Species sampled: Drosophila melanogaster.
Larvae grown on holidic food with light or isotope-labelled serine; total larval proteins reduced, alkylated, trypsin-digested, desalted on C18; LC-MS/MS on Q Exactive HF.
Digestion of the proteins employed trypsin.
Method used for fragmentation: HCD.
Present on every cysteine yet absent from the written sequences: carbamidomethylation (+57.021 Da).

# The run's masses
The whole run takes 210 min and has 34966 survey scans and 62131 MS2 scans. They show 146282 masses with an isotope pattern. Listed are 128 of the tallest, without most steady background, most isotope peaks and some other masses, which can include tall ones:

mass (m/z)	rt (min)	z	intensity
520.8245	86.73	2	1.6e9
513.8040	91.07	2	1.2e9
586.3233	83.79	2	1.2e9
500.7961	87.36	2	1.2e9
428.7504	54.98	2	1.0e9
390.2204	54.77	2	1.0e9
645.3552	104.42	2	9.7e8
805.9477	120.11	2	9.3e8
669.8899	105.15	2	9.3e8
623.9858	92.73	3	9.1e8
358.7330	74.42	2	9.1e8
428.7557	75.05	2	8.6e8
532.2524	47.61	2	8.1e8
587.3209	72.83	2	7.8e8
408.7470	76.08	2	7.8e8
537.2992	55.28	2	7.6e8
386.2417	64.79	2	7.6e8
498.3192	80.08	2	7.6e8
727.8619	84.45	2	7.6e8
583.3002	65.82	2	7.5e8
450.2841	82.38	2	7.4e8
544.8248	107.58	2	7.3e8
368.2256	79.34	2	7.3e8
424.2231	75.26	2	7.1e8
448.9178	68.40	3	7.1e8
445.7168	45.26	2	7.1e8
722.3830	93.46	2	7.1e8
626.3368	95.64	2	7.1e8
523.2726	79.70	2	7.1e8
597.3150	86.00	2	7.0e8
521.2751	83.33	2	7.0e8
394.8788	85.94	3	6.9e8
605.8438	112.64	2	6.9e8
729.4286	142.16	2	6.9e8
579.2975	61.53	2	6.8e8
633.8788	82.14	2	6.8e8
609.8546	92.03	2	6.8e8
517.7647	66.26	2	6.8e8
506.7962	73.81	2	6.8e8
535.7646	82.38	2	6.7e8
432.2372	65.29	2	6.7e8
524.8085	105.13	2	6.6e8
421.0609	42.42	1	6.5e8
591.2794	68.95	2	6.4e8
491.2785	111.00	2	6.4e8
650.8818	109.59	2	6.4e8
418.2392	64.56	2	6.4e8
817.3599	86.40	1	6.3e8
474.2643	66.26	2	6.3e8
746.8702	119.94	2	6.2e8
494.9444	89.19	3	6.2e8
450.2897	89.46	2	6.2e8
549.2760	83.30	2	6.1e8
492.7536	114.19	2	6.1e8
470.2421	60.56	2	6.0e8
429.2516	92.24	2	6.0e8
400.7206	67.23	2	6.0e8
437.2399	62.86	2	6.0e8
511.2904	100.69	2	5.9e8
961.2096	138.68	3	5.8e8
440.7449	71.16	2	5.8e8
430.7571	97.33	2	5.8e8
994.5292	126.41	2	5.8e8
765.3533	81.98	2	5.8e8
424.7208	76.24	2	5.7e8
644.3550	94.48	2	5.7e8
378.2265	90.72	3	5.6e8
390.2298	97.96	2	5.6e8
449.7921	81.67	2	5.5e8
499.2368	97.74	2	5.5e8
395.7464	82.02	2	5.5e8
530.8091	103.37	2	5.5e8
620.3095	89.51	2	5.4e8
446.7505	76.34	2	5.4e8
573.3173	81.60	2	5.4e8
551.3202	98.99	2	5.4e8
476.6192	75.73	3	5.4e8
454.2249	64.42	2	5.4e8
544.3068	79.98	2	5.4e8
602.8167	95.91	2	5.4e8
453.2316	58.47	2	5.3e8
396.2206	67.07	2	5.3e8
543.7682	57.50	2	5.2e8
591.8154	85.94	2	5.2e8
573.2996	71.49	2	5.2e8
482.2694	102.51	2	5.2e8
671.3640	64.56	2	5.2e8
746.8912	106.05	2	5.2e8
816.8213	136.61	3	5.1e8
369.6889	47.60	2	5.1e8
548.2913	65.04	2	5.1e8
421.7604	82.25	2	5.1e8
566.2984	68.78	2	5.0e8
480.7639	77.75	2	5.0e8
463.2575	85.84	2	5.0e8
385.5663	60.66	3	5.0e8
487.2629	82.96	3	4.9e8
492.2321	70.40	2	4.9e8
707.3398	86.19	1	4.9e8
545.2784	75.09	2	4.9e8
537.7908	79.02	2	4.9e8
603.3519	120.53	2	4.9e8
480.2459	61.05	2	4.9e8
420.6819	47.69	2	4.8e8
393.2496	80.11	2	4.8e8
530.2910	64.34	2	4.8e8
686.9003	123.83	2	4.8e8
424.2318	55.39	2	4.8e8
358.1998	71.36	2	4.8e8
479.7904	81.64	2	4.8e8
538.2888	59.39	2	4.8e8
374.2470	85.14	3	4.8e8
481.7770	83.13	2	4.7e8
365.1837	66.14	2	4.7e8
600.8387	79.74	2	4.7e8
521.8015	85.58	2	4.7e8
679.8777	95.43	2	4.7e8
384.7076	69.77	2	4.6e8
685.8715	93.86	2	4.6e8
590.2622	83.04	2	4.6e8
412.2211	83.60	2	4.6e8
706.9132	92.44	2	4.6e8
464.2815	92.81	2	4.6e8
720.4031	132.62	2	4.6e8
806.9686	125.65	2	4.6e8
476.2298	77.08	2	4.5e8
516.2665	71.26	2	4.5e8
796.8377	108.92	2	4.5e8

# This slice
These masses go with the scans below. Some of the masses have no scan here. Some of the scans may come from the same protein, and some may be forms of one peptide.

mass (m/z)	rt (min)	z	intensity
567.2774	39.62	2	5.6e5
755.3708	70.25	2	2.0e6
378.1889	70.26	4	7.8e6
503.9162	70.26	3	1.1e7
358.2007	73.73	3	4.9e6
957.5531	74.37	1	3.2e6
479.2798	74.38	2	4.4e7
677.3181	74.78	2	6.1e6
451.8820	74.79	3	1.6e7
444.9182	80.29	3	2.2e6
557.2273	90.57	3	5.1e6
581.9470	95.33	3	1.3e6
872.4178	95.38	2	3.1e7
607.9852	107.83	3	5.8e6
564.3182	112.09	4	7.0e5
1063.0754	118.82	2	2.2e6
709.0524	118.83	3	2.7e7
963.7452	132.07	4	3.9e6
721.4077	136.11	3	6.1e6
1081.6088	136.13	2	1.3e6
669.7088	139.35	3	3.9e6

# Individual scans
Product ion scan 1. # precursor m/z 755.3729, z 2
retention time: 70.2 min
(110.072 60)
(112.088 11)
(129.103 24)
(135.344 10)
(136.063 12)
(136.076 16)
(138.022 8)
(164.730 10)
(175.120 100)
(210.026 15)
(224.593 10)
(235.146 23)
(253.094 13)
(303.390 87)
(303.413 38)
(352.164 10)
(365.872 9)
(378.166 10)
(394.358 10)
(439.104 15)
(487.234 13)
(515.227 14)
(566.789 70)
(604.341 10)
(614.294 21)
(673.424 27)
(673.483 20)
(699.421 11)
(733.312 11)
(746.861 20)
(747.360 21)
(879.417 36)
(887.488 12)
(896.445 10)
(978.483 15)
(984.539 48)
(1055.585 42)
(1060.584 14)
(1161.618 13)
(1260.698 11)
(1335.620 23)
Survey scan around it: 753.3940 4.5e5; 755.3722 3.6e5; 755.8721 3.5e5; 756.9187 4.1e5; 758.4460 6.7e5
Fragment ions: 175.120 -> y1, 604.341 -> y4, 896.445 -> y6, 566.789 -> y8++, 378.166 -> b3, 515.227 -> b4, 614.294 -> b5, 1335.620 -> b10, 879.417 -> y6-NH3, 978.483 -> y7-NH3, 235.146 -> a2, 487.234 -> a4, 746.861 -> precursor-NH3++, 253.094 -> int. DH, 352.164 -> int. VDH, 110.072 -> immonium H, 112.088 -> immonium R-NH3, 136.076 -> immonium Y, 747.360 -> precursor-NH3++ isotope
Suggested sequence: YVDHVYECLRR
Certainty: 0.98
Could also be: none

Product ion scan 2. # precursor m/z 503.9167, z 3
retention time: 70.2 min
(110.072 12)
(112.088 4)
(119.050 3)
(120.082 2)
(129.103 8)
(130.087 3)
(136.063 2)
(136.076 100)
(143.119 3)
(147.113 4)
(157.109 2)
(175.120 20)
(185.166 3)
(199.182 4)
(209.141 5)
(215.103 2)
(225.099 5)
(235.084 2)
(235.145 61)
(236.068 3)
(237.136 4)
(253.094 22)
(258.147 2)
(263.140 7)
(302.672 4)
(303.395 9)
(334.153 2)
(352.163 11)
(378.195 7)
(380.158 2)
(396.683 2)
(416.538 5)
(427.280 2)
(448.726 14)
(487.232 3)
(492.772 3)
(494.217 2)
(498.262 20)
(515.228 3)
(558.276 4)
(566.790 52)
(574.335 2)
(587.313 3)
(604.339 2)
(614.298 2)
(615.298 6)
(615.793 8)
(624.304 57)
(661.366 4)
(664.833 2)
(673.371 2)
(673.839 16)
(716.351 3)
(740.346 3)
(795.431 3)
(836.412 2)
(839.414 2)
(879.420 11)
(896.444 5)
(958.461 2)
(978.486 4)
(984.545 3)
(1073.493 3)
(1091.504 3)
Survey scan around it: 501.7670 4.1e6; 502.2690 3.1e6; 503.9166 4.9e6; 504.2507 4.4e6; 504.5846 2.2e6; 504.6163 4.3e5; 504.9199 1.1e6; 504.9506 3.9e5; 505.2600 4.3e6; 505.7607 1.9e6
Same neutral mass as scan 1, at another charge and at about the same time. Recurring here: that scan's b4, b5, y1, y4, y6 and y8++.
Fragment ions: 175.120 -> y1, 604.339 -> y4, 302.672 -> y4++, 896.444 -> y6, 448.726 -> y6++, 498.262 -> y7++, 566.790 -> y8++, 378.195 -> y8+++, 624.304 -> y9++, 416.538 -> y9+++, 673.839 -> y10++, 263.140 -> b2, 515.228 -> b4, 614.298 -> b5, 157.109 -> y1-H2O, 427.280 -> y3-NH3, 587.313 -> y4-NH3, 716.351 -> y5-NH3, 879.420 -> y6-NH3, 978.486 -> y7-NH3, 558.276 -> y8-NH3++, 615.298 -> y9-H2O++, 615.793 -> y9-NH3++, 664.833 -> y10-H2O++, 235.145 -> a2, 487.232 -> a4, 209.141 -> int. HV-CO, 215.103 -> int. VD, 225.099 -> int. DH-CO, 237.136 -> int. HV, 253.094 -> int. DH, 352.163 -> int. VDH, 110.072 -> immonium H, 112.088 -> immonium R-NH3, 136.076 -> immonium Y
Suggested sequence: YVDHVYECLRR
Certainty: 0.99
Could also be: none

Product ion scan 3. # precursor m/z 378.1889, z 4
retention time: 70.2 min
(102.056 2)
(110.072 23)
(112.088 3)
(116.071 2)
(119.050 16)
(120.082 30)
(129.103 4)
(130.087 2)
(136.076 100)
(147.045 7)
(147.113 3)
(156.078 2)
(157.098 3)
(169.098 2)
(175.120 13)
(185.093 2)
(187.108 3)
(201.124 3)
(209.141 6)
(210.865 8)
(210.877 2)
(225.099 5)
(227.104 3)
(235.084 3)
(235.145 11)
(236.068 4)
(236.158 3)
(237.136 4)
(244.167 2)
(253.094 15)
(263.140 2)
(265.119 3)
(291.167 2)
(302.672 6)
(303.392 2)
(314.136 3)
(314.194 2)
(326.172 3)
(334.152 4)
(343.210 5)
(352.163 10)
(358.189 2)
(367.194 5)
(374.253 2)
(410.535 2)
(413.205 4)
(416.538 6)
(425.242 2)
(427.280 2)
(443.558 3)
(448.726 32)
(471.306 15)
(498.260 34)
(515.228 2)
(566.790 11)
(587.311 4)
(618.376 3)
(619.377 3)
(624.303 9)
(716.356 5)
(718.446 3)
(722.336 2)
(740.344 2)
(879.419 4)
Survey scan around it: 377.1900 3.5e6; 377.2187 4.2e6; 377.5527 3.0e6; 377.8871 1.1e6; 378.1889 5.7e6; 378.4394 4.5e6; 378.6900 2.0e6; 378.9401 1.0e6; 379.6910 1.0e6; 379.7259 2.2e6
Same neutral mass as scan 2, in a different charge state and at about the same time. Recurring here: that scan's b4, y1, y4++, y6++, y7++, y8++, y9++ and y9+++.
Fragment ions: 175.120 -> y1, 302.672 -> y4++, 367.194 -> y5++, 448.726 -> y6++, 498.260 -> y7++, 566.790 -> y8++, 624.303 -> y9++, 416.538 -> y9+++, 263.140 -> b2, 515.228 -> b4, 314.194 -> y2-NH3, 427.280 -> y3-NH3, 587.311 -> y4-NH3, 716.356 -> y5-NH3, 358.189 -> y5-H2O++, 879.419 -> y6-NH3, 235.145 -> a2, 209.141 -> int. HV-CO, 225.099 -> int. DH-CO, 237.136 -> int. HV, 253.094 -> int. DH, 352.163 -> int. VDH, 102.056 -> immonium E, 110.072 -> immonium H, 112.088 -> immonium R-NH3, 136.076 -> immonium Y
Suggested sequence: YVDHVYECLRR
Certainty: 0.99
Could also be: none
Apparently also in the isolation window: SPEVVFPARK (3+, m/z 377.22): 147.113 -> y1, 185.093 -> b2, 314.136 -> b3, 374.253 -> y3, 413.205 -> b4, 471.306 -> y4, 618.376 -> y5

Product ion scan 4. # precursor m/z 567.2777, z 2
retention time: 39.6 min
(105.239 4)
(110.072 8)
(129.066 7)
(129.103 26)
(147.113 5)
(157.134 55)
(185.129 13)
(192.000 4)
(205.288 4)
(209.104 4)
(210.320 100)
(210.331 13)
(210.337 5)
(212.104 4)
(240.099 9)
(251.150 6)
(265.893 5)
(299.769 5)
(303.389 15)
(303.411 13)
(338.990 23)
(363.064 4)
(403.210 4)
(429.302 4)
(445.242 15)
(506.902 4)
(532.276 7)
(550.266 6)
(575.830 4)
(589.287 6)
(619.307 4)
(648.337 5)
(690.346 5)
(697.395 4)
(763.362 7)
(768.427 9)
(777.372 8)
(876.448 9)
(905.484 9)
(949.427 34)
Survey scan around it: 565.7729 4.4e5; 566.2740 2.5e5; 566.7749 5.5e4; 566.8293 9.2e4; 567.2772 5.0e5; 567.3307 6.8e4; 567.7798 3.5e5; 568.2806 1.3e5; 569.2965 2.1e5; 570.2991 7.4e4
Fragment ions: 147.113 -> y1, 445.242 -> y4, 532.276 -> y5, 619.307 -> y6, 690.346 -> y7, 777.372 -> y8, 949.427 -> y10, 185.129 -> b2, 129.103 -> y1-H2O, 157.134 -> a2
Suggested sequence: AIGDSASSPNSK
Certainty: 0.99
Could also be: none

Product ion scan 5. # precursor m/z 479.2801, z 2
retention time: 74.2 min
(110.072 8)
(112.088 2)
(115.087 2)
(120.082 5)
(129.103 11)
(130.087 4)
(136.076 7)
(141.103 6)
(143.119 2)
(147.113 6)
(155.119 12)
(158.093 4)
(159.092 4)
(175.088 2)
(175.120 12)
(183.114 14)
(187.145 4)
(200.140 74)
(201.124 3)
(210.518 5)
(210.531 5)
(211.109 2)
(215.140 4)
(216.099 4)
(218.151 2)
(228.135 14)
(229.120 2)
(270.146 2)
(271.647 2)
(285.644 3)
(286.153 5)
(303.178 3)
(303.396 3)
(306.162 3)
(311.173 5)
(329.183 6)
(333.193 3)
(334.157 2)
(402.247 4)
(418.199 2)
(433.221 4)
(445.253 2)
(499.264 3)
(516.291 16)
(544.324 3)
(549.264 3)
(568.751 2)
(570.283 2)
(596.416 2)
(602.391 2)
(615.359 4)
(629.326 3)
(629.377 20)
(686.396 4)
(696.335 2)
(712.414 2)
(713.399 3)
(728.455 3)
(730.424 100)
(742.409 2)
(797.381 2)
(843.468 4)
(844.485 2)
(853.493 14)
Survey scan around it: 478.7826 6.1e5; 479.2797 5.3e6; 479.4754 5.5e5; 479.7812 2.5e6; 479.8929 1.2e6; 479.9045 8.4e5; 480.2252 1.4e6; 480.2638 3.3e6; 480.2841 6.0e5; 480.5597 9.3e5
Fragment ions: 175.120 -> y1, 303.178 -> y2, 402.247 -> y3, 516.291 -> y4, 629.377 -> y5, 730.424 -> y6, 228.135 -> b2, 329.183 -> b3, 158.093 -> y1-NH3, 286.153 -> y2-NH3, 499.264 -> y4-NH3, 712.414 -> y6-H2O, 713.399 -> y6-NH3, 211.109 -> b2-NH3, 311.173 -> b3-H2O, 200.140 -> a2, 187.145 -> int. IT-CO, 215.140 -> int. IT, 112.088 -> immonium R-NH3
Suggested sequence: NITLNVQR
Certainty: 0.99
Could also be: none

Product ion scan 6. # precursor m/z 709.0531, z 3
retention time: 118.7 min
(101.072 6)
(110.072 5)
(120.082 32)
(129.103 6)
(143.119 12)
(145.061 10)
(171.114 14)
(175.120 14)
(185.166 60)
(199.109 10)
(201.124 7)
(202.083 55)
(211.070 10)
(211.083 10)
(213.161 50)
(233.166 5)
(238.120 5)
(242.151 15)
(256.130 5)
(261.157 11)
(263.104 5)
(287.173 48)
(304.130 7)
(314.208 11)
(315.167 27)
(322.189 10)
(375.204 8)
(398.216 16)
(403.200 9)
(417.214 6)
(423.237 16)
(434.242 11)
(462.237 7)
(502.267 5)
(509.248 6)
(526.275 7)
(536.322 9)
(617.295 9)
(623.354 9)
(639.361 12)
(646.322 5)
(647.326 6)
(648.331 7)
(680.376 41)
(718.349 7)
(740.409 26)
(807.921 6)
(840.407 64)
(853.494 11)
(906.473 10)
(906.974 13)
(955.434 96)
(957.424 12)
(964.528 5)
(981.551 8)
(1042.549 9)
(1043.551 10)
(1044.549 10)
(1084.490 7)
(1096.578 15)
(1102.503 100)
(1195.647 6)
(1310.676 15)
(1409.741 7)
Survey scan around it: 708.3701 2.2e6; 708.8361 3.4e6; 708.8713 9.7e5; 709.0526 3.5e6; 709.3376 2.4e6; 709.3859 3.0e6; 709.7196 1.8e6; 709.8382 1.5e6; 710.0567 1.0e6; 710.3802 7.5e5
Fragment ions: 261.157 -> y2, 398.216 -> y3, 526.275 -> y4, 639.361 -> y5, 740.409 -> y6, 853.494 -> y7, 981.551 -> y8, 1096.578 -> y9, 1195.647 -> y10, 1310.676 -> y11, 1409.741 -> y12, 906.473 -> y16++, 213.161 -> b2, 314.208 -> b3, 129.103 -> y1-H2O, 509.248 -> y4-NH3, 964.528 -> y8-NH3, 647.326 -> y11-NH3++, 185.166 -> a2, 238.120 -> int. PTG-H2O, 256.130 -> int. PTG, 403.200 -> int. PTGF, 502.267 -> int. PTGFV, 617.295 -> int. PTGFVD, 101.072 -> immonium Q, 110.072 -> immonium H, 120.082 -> immonium F, 906.974 -> y16++ isotope
Suggested sequence: LVTPTGFVDVDQLTLQHNK
Certainty: 0.99
Could also be: none
Apparently also in the isolation window: SGGLFDCGSLTFR (2+, m/z 708.84): 145.061 -> b2, 175.120 -> y1, 202.083 -> b3, 315.167 -> b4, 322.189 -> y2, 423.237 -> y3, 462.237 -> b5, 536.322 -> y4, 623.354 -> y5, 680.376 -> y6, 840.407 -> y7, 955.434 -> y8, 1102.503 -> y9

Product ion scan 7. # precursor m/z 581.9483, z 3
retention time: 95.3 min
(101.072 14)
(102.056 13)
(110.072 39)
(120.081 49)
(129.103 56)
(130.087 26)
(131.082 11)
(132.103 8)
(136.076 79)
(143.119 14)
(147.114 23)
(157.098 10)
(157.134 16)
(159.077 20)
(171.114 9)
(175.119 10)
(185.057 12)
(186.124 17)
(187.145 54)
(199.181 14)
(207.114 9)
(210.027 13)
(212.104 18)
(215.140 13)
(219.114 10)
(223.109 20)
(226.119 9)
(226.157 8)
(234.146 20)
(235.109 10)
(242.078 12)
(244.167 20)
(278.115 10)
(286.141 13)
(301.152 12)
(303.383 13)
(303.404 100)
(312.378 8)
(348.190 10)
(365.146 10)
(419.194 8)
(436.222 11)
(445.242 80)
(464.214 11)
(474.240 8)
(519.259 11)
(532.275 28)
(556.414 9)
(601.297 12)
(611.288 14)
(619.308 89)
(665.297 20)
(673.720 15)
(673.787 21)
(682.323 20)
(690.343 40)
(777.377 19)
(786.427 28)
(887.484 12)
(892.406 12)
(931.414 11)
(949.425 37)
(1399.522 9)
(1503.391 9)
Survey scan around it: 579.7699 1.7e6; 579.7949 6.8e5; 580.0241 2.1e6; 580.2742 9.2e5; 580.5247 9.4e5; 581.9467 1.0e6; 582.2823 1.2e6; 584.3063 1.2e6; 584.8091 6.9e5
Against scan 4, the neutral mass is about 610.28 Da heavier. Recurring here: scan 4's y1, y4, y5, y6, y7, y8 and y10.
Fragment ions: 147.114 -> y1, 234.146 -> y2, 348.190 -> y3, 445.242 -> y4, 532.275 -> y5, 619.308 -> y6, 690.343 -> y7, 777.377 -> y8, 892.406 -> y9, 949.425 -> y10, 365.146 -> b3, 464.214 -> b4, 611.288 -> b5, 682.323 -> b6, 129.103 -> y1-H2O, 130.087 -> y1-NH3, 601.297 -> y6-H2O, 301.152 -> y6-H2O++, 931.414 -> y10-H2O, 665.297 -> b6-NH3, 223.109 -> a2, 436.222 -> a4, 131.082 -> int. SA-CO, 143.119 -> int. IG-CO, 159.077 -> int. SA, 171.114 -> int. IG, 212.104 -> int. PN, 219.114 -> int. FA, 286.141 -> int. IGD, 120.081 -> immonium F, 136.076 -> immonium Y
Suggested sequence: YSNVFAIGDSASSPNSK
Certainty: 0.99
Could also be: none

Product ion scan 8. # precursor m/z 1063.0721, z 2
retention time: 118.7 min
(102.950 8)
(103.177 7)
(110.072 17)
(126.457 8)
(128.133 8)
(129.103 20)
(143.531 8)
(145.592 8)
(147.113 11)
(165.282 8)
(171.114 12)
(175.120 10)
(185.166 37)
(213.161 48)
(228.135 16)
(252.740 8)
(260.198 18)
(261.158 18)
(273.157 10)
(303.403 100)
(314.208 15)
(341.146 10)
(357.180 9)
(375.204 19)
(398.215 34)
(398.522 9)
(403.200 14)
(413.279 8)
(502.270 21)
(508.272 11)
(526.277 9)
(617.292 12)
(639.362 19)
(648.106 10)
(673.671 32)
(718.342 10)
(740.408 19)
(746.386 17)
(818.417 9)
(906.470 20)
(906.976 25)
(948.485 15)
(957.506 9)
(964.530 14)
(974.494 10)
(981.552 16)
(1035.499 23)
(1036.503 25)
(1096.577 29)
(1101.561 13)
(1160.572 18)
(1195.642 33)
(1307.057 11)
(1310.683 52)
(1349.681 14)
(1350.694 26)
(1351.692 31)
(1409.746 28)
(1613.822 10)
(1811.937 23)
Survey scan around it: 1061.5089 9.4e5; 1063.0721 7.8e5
Same neutral mass as scan 6, at another charge and at about the same time. Recurring here: that scan's y5, y6, y8, y9, y10, y11, y12 and y16++.
Fragment ions: 147.113 -> y1, 261.158 -> y2, 398.215 -> y3, 526.277 -> y4, 639.362 -> y5, 740.408 -> y6, 981.552 -> y8, 1096.577 -> y9, 1195.642 -> y10, 1310.683 -> y11, 1409.746 -> y12, 1613.822 -> y14, 1811.937 -> y16, 906.470 -> y16++, 213.161 -> b2, 314.208 -> b3, 129.103 -> y1-H2O, 964.530 -> y8-NH3, 948.485 -> y17-NH3++, 185.166 -> a2, 357.180 -> int. DQL, 403.200 -> int. PTGF, 502.270 -> int. PTGFV, 617.292 -> int. PTGFVD, 110.072 -> immonium H, 906.976 -> y16++ isotope
Suggested sequence: LVTPTGFVDVDQLTLQHNK
Certainty: 0.99
Could also be: none

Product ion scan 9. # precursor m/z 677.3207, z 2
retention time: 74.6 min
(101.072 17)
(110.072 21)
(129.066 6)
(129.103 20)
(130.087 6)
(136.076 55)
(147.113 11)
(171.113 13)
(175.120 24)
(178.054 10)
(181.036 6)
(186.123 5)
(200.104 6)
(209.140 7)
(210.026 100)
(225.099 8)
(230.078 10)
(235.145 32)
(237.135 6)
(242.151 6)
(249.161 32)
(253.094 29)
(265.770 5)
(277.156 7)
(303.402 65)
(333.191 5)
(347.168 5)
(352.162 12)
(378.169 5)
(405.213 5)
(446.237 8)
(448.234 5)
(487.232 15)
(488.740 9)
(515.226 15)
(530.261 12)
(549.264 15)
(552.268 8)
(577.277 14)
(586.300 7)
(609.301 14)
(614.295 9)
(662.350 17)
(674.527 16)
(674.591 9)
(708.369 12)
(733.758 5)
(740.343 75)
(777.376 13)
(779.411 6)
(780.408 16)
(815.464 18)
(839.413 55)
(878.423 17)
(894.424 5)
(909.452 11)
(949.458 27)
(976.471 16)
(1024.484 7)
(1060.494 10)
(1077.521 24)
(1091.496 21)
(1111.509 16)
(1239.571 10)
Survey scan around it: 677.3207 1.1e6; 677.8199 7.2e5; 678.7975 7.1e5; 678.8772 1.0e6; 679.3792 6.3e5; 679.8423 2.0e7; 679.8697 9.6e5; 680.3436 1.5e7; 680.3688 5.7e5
Relative to scan 3, this peptide measures about 156.10 Da lighter. Recurring here: scan 3's b4 and y1. Shifted by that mass, divided by the ion's charge: scan 3's y8++ to 488.740 (y7++ here).
Fragment ions: 175.120 -> y1, 448.234 -> y3, 577.277 -> y4, 740.343 -> y5, 839.413 -> y6, 976.471 -> y7, 488.740 -> y7++, 1091.496 -> y8, 378.169 -> b3, 515.226 -> b4, 614.295 -> b5, 235.145 -> a2, 487.232 -> a4, 586.300 -> a5, 352.162 -> int. VDH, 110.072 -> immonium H, 136.076 -> immonium Y
Suggested sequence: YVDHVYECLR
Certainty: 0.99
Could also be: none
Apparently also in the isolation window: LGASDEAVYEAAR (2+, m/z 676.33): 171.113 -> b2, 242.151 -> b3, 446.237 -> y4, 609.301 -> y5, 708.369 -> y6, 779.411 -> y7

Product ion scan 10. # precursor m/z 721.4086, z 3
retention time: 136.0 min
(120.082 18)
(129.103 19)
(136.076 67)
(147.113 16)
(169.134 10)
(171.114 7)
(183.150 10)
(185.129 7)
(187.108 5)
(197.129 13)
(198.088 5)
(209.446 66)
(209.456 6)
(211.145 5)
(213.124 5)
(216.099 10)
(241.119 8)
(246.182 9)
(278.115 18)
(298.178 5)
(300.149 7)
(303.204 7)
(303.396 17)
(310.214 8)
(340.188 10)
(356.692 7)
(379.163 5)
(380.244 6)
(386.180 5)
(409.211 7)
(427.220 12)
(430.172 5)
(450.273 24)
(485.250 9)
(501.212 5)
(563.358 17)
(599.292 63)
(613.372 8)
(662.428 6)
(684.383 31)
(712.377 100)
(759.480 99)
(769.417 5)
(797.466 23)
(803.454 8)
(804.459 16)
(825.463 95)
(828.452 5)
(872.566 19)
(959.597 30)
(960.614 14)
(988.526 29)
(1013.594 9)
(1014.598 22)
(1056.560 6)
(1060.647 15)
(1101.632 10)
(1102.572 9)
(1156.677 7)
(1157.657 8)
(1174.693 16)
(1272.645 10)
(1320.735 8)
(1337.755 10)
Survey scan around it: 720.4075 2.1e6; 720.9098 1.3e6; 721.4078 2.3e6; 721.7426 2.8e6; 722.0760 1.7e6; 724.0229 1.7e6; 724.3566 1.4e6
Fragment ions: 147.113 -> y1, 246.182 -> y2, 303.204 -> y3, 450.273 -> y4, 563.358 -> y5, 662.428 -> y6, 759.480 -> y7, 380.244 -> y7++, 872.566 -> y8, 959.597 -> y9, 1060.647 -> y10, 1174.693 -> y11, 1337.755 -> y12, 386.180 -> b3, 485.250 -> b4, 599.292 -> b5, 300.149 -> b5++, 712.377 -> b6, 356.692 -> b6++, 825.463 -> b7, 988.526 -> b8, 1102.572 -> b9, 129.103 -> y1-H2O, 1156.677 -> y11-H2O, 1157.657 -> y11-NH3, 1320.735 -> y12-NH3, 1272.645 -> b11-H2O, 684.383 -> a6, 797.466 -> a7, 169.134 -> int. PV-CO, 183.150 -> int. LP-CO, 197.129 -> int. PV, 198.088 -> int. NT-H2O, 211.145 -> int. LP, 216.099 -> int. NT, 278.115 -> int. YN, 298.178 -> int. SLP, 310.214 -> int. LPV, 379.163 -> int. YNT, 613.372 -> int. PVIFGV, 120.082 -> immonium F, 136.076 -> immonium Y
Suggested sequence: RDNVNIIYNTSLPVIFGVK
Certainty: 0.99
Could also be: none

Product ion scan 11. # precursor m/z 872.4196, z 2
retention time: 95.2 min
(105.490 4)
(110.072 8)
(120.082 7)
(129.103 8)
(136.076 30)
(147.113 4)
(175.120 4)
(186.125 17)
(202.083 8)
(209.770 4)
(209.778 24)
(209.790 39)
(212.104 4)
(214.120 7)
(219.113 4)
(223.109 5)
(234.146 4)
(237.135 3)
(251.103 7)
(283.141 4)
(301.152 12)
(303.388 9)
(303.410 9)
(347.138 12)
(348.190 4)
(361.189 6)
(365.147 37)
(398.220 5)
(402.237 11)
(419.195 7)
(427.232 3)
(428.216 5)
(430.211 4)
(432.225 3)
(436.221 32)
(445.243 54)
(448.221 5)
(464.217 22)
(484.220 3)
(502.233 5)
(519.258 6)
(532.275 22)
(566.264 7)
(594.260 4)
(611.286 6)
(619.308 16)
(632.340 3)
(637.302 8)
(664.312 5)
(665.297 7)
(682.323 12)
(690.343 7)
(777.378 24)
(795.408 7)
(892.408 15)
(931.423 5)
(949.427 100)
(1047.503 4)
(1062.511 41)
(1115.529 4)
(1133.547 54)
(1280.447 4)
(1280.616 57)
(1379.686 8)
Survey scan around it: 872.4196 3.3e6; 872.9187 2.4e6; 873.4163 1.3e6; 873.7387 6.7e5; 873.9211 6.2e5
Same neutral mass as scan 7, in a different charge state and at about the same time. Shared peaks include that scan's y3, y4, y5, y6, y7, y8, y9 and y10.
Fragment ions: 147.113 -> y1, 234.146 -> y2, 348.190 -> y3, 445.243 -> y4, 532.275 -> y5, 619.308 -> y6, 690.343 -> y7, 777.378 -> y8, 892.408 -> y9, 949.427 -> y10, 1062.511 -> y11, 1133.547 -> y12, 1280.616 -> y13, 1379.686 -> y14, 251.103 -> b2, 365.147 -> b3, 464.217 -> b4, 611.286 -> b5, 682.323 -> b6, 795.408 -> b7, 129.103 -> y1-H2O, 427.232 -> y4-H2O, 428.216 -> y4-NH3, 931.423 -> y10-H2O, 1115.529 -> y12-H2O, 347.138 -> b3-H2O, 594.260 -> b5-NH3, 664.312 -> b6-H2O, 665.297 -> b6-NH3, 223.109 -> a2, 436.221 -> a4, 186.125 -> int. NV-CO, 202.083 -> int. SN, 212.104 -> int. PN, 214.120 -> int. NV, 219.113 -> int. FA, 283.141 -> int. SNV-H2O, 301.152 -> int. SNV, 361.189 -> int. NVF, 432.225 -> int. NVFA, 448.221 -> int. SNVF, 120.082 -> immonium F, 136.076 -> immonium Y
Suggested sequence: YSNVFAIGDSASSPNSK
Certainty: 0.99
Could also be: none

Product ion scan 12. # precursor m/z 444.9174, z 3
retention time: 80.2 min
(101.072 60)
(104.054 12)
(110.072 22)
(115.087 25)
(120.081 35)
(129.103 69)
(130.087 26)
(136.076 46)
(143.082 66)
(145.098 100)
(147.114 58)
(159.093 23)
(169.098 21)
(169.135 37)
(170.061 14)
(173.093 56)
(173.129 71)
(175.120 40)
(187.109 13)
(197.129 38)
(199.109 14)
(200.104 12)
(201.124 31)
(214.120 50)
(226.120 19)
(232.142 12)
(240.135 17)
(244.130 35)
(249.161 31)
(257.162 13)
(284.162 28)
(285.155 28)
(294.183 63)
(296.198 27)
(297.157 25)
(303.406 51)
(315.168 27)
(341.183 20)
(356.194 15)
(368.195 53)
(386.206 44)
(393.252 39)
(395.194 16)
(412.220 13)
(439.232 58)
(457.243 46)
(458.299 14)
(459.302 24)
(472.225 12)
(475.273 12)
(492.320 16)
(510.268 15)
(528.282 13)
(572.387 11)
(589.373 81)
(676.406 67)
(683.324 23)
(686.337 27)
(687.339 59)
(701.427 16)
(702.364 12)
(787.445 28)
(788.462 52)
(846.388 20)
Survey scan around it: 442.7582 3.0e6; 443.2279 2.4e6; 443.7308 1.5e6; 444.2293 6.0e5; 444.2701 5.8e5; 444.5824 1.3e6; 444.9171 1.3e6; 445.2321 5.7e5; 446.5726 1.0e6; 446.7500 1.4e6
Fragment ions: 147.114 -> y1, 294.183 -> y2, 393.252 -> y3, 197.129 -> y3++, 492.320 -> y4, 589.373 -> y5, 676.406 -> y6, 173.093 -> b2, 244.130 -> b3, 315.168 -> b4, 386.206 -> b5, 457.243 -> b6, 528.282 -> b7, 129.103 -> y1-H2O, 130.087 -> y1-NH3, 787.445 -> y7-NH3, 226.120 -> b3-H2O, 297.157 -> b4-H2O, 368.195 -> b5-H2O, 439.232 -> b6-H2O, 510.268 -> b7-H2O, 145.098 -> a2, 115.087 -> int. AA-CO, 143.082 -> int. AA, 200.104 -> int. AQ, 214.120 -> int. AAA, 284.162 -> int. SPV, 285.155 -> int. AAAA, 296.198 -> int. PVV, 412.220 -> int. QSPV, 101.072 -> immonium Q, 120.081 -> immonium F
Suggested sequence: TAAAAAAQSPVVFK picked at isotope +1
Certainty: 0.99
Could also be: none

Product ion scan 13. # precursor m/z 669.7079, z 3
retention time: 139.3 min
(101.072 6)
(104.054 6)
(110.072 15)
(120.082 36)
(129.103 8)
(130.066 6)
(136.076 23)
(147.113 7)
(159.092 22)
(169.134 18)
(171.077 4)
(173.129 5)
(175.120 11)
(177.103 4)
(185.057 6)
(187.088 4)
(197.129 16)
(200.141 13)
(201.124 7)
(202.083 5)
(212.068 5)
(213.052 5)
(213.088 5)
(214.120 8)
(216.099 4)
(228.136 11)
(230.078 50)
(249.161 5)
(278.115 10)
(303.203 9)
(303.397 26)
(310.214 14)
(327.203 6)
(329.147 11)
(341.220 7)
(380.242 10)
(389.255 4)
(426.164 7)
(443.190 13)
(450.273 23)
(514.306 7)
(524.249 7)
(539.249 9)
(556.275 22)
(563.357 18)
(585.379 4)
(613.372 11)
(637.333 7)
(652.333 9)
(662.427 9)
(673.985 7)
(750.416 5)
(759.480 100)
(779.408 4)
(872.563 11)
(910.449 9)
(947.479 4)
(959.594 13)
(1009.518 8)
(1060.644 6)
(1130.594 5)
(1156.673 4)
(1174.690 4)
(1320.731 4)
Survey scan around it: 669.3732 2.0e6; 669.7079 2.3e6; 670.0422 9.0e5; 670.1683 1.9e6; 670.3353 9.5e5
Fragment ions: 147.113 -> y1, 303.203 -> y3, 450.273 -> y4, 563.357 -> y5, 662.427 -> y6, 759.480 -> y7, 380.242 -> y7++, 872.563 -> y8, 959.594 -> y9, 1060.644 -> y10, 1174.690 -> y11, 230.078 -> b2, 329.147 -> b3, 443.190 -> b4, 556.275 -> b5, 129.103 -> y1-H2O, 1156.673 -> y11-H2O, 1320.731 -> y12-NH3, 212.068 -> b2-H2O, 213.052 -> b2-NH3, 426.164 -> b4-NH3, 539.249 -> b5-NH3, 652.333 -> b6-NH3, 202.083 -> a2, 169.134 -> int. PV-CO, 173.129 -> int. SL-CO, 197.129 -> int. PV, 200.141 -> int. NI-CO, 201.124 -> int. SL, 214.120 -> int. NV, 216.099 -> int. NT, 228.136 -> int. NI, 278.115 -> int. YN, 310.214 -> int. LPV, 327.203 -> int. VNI, 341.220 -> int. NII, 514.306 -> int. PVIFG, 613.372 -> int. PVIFGV, 120.082 -> immonium F, 136.076 -> immonium Y
Suggested sequence: DNVNIIYNTSLPVIFGVK picked at isotope +1
Certainty: 0.99
Could also be: none

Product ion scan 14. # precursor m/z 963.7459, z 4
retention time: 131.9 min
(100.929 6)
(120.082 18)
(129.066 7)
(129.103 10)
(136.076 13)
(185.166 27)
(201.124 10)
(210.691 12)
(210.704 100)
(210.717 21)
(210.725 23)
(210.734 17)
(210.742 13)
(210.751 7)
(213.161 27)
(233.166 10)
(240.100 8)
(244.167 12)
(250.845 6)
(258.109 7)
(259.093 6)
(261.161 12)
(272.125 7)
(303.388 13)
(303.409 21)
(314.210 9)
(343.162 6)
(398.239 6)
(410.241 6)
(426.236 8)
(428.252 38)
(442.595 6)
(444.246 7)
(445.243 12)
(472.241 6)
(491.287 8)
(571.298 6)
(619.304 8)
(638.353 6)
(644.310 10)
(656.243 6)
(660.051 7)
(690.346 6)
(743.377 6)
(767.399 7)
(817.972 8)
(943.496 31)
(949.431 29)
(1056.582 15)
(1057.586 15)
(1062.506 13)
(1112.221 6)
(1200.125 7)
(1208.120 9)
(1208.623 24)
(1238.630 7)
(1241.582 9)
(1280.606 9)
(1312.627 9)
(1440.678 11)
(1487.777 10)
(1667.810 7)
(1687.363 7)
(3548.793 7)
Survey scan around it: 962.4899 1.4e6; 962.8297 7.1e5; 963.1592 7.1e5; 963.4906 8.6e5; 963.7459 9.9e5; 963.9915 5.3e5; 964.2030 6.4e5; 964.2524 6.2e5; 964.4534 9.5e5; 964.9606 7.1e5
Fragment ions: 445.243 -> y4, 619.304 -> y6, 690.346 -> y7, 949.431 -> y10, 1062.506 -> y11, 1280.606 -> y13, 213.161 -> b2, 314.210 -> b3, 129.103 -> y1-H2O, 185.166 -> a2, 272.125 -> int. SSP, 343.162 -> int. VDQ, 120.082 -> immonium F, 136.076 -> immonium Y
Suggested sequence: LVTPTGFVDVDQLTLQHNKYSNVFAIGDSASSPNSK picked at isotope +2
Certainty: 0.55
Could also be: something unlisted 0.45

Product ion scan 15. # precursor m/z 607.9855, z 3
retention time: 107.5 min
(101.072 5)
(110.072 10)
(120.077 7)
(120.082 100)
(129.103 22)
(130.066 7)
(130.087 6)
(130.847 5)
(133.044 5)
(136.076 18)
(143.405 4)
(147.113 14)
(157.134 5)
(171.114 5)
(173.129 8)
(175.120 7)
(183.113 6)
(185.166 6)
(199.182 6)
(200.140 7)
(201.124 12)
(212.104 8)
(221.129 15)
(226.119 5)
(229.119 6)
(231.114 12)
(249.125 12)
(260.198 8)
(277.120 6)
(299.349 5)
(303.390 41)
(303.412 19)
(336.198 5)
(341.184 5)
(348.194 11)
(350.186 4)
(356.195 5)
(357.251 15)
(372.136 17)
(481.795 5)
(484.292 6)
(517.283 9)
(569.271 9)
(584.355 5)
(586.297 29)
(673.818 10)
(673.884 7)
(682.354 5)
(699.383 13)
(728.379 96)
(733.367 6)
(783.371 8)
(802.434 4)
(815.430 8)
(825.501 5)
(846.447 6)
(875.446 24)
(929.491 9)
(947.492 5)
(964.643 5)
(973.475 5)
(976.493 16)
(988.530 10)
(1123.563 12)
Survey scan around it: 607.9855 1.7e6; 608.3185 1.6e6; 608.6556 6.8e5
Fragment ions: 147.113 -> y1, 260.198 -> y2, 357.251 -> y3, 517.283 -> y4, 728.379 -> y6, 875.446 -> y7, 976.493 -> y8, 1123.563 -> y9, 586.297 -> b6, 699.383 -> b7, 846.447 -> b8, 947.492 -> b9, 129.103 -> y1-H2O, 130.087 -> y1-NH3, 249.125 -> b5-H2O++, 569.271 -> b6-NH3, 682.354 -> b7-NH3, 341.184 -> b7-H2O++, 929.491 -> b9-H2O, 212.104 -> int. PN, 356.195 -> int. GNAI, 372.136 -> int. PNC, 120.082 -> immonium F, 133.044 -> immonium C(cam)
Suggested sequence: TNKGNAIFTFPNCPIK
Certainty: 0.99
Could also be: none

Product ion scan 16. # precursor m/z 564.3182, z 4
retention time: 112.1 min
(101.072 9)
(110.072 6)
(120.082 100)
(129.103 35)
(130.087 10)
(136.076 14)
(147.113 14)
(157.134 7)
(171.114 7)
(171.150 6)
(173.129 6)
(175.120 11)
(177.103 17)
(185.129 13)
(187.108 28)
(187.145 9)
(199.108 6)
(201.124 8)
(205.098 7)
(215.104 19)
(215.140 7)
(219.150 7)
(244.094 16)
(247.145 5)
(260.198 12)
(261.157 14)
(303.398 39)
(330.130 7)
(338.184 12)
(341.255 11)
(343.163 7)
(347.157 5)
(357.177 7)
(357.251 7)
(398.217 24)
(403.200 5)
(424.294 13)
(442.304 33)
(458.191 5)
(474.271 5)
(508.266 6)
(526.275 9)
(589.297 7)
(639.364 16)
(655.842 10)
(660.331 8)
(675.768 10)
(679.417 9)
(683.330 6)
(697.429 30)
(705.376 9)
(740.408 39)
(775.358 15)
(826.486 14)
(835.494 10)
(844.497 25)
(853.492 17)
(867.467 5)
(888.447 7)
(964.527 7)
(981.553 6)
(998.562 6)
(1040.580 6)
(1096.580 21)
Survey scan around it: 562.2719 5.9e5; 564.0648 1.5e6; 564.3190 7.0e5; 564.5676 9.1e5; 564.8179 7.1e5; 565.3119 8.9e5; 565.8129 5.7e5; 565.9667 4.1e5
Fragment ions: 147.113 -> y1, 261.157 -> y2, 398.217 -> y3, 526.275 -> y4, 639.364 -> y5, 740.408 -> y6, 853.492 -> y7, 981.553 -> y8, 1096.580 -> y9, 655.842 -> y11++, 705.376 -> y12++, 341.255 -> b3, 442.304 -> b4, 697.429 -> b7, 844.497 -> b8, 129.103 -> y1-H2O, 130.087 -> y1-NH3, 508.266 -> y4-H2O, 964.527 -> y8-NH3, 424.294 -> b4-H2O, 679.417 -> b7-H2O, 826.486 -> b8-H2O, 1040.580 -> b10-H2O, 171.114 -> int. TP-CO, 173.129 -> int. VT-CO, 177.103 -> int. GF-CO, 187.108 -> int. VD-CO, 187.145 -> int. LT-CO, 199.108 -> int. TP, 201.124 -> int. VT, 205.098 -> int. GF, 215.104 -> int. VD, 215.140 -> int. LT, 219.150 -> int. FV-CO, 244.094 -> int. DQ, 247.145 -> int. FV, 330.130 -> int. DVD, 343.163 -> int. VDQ, 357.177 -> int. DQL, 403.200 -> int. PTGF, 458.191 -> int. DVDQ, 101.072 -> immonium Q, 110.072 -> immonium H, 120.082 -> immonium F
Suggested sequence: KLVTPTGFVDVDQLTLQHNK picked at isotope +1
Certainty: 0.99
Could also be: none

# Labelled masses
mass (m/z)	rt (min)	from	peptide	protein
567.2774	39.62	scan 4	AIGDSASSPNSK	Sqor
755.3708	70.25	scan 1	YVDHVYECLRR	Sqor
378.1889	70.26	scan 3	YVDHVYECLRR	Sqor
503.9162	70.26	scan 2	YVDHVYECLRR	Sqor
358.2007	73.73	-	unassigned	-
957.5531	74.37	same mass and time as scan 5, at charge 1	NITLNVQR	Sqor
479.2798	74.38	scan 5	NITLNVQR	Sqor
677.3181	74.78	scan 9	YVDHVYECLR	Sqor
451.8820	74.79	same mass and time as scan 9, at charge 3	YVDHVYECLR	Sqor
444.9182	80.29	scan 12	TAAAAAAQSPVVFK picked at isotope +1	Sqor
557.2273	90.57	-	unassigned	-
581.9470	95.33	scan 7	YSNVFAIGDSASSPNSK	Sqor
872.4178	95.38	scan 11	YSNVFAIGDSASSPNSK	Sqor
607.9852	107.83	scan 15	TNKGNAIFTFPNCPIK	Sqor
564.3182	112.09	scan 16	KLVTPTGFVDVDQLTLQHNK picked at isotope +1	Sqor
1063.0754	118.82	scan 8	LVTPTGFVDVDQLTLQHNK	Sqor
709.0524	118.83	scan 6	LVTPTGFVDVDQLTLQHNK	Sqor
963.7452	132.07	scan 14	LVTPTGFVDVDQLTLQHNKYSNVFAIGDSASSPNSK picked at isotope +2 (uncertain)	Sqor, if the peptide is right
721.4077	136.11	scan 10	RDNVNIIYNTSLPVIFGVK	Sqor
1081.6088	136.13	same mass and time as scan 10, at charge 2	RDNVNIIYNTSLPVIFGVK	Sqor
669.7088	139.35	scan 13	DNVNIIYNTSLPVIFGVK picked at isotope +1	Sqor

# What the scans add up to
- Scans 1, 2, 3, 4, 5, 6, 7, 8, 9, 10, 11, 12, 13, 15 and 16: 11 peptides of Sulfide:quinone oxidoreductase, mitochondrial (Sqor, Q9VZF6). These scans cover residues 176-202, 224-242, 256-263 and 311-361 of its 457 residues. Scan 14 may belong here too.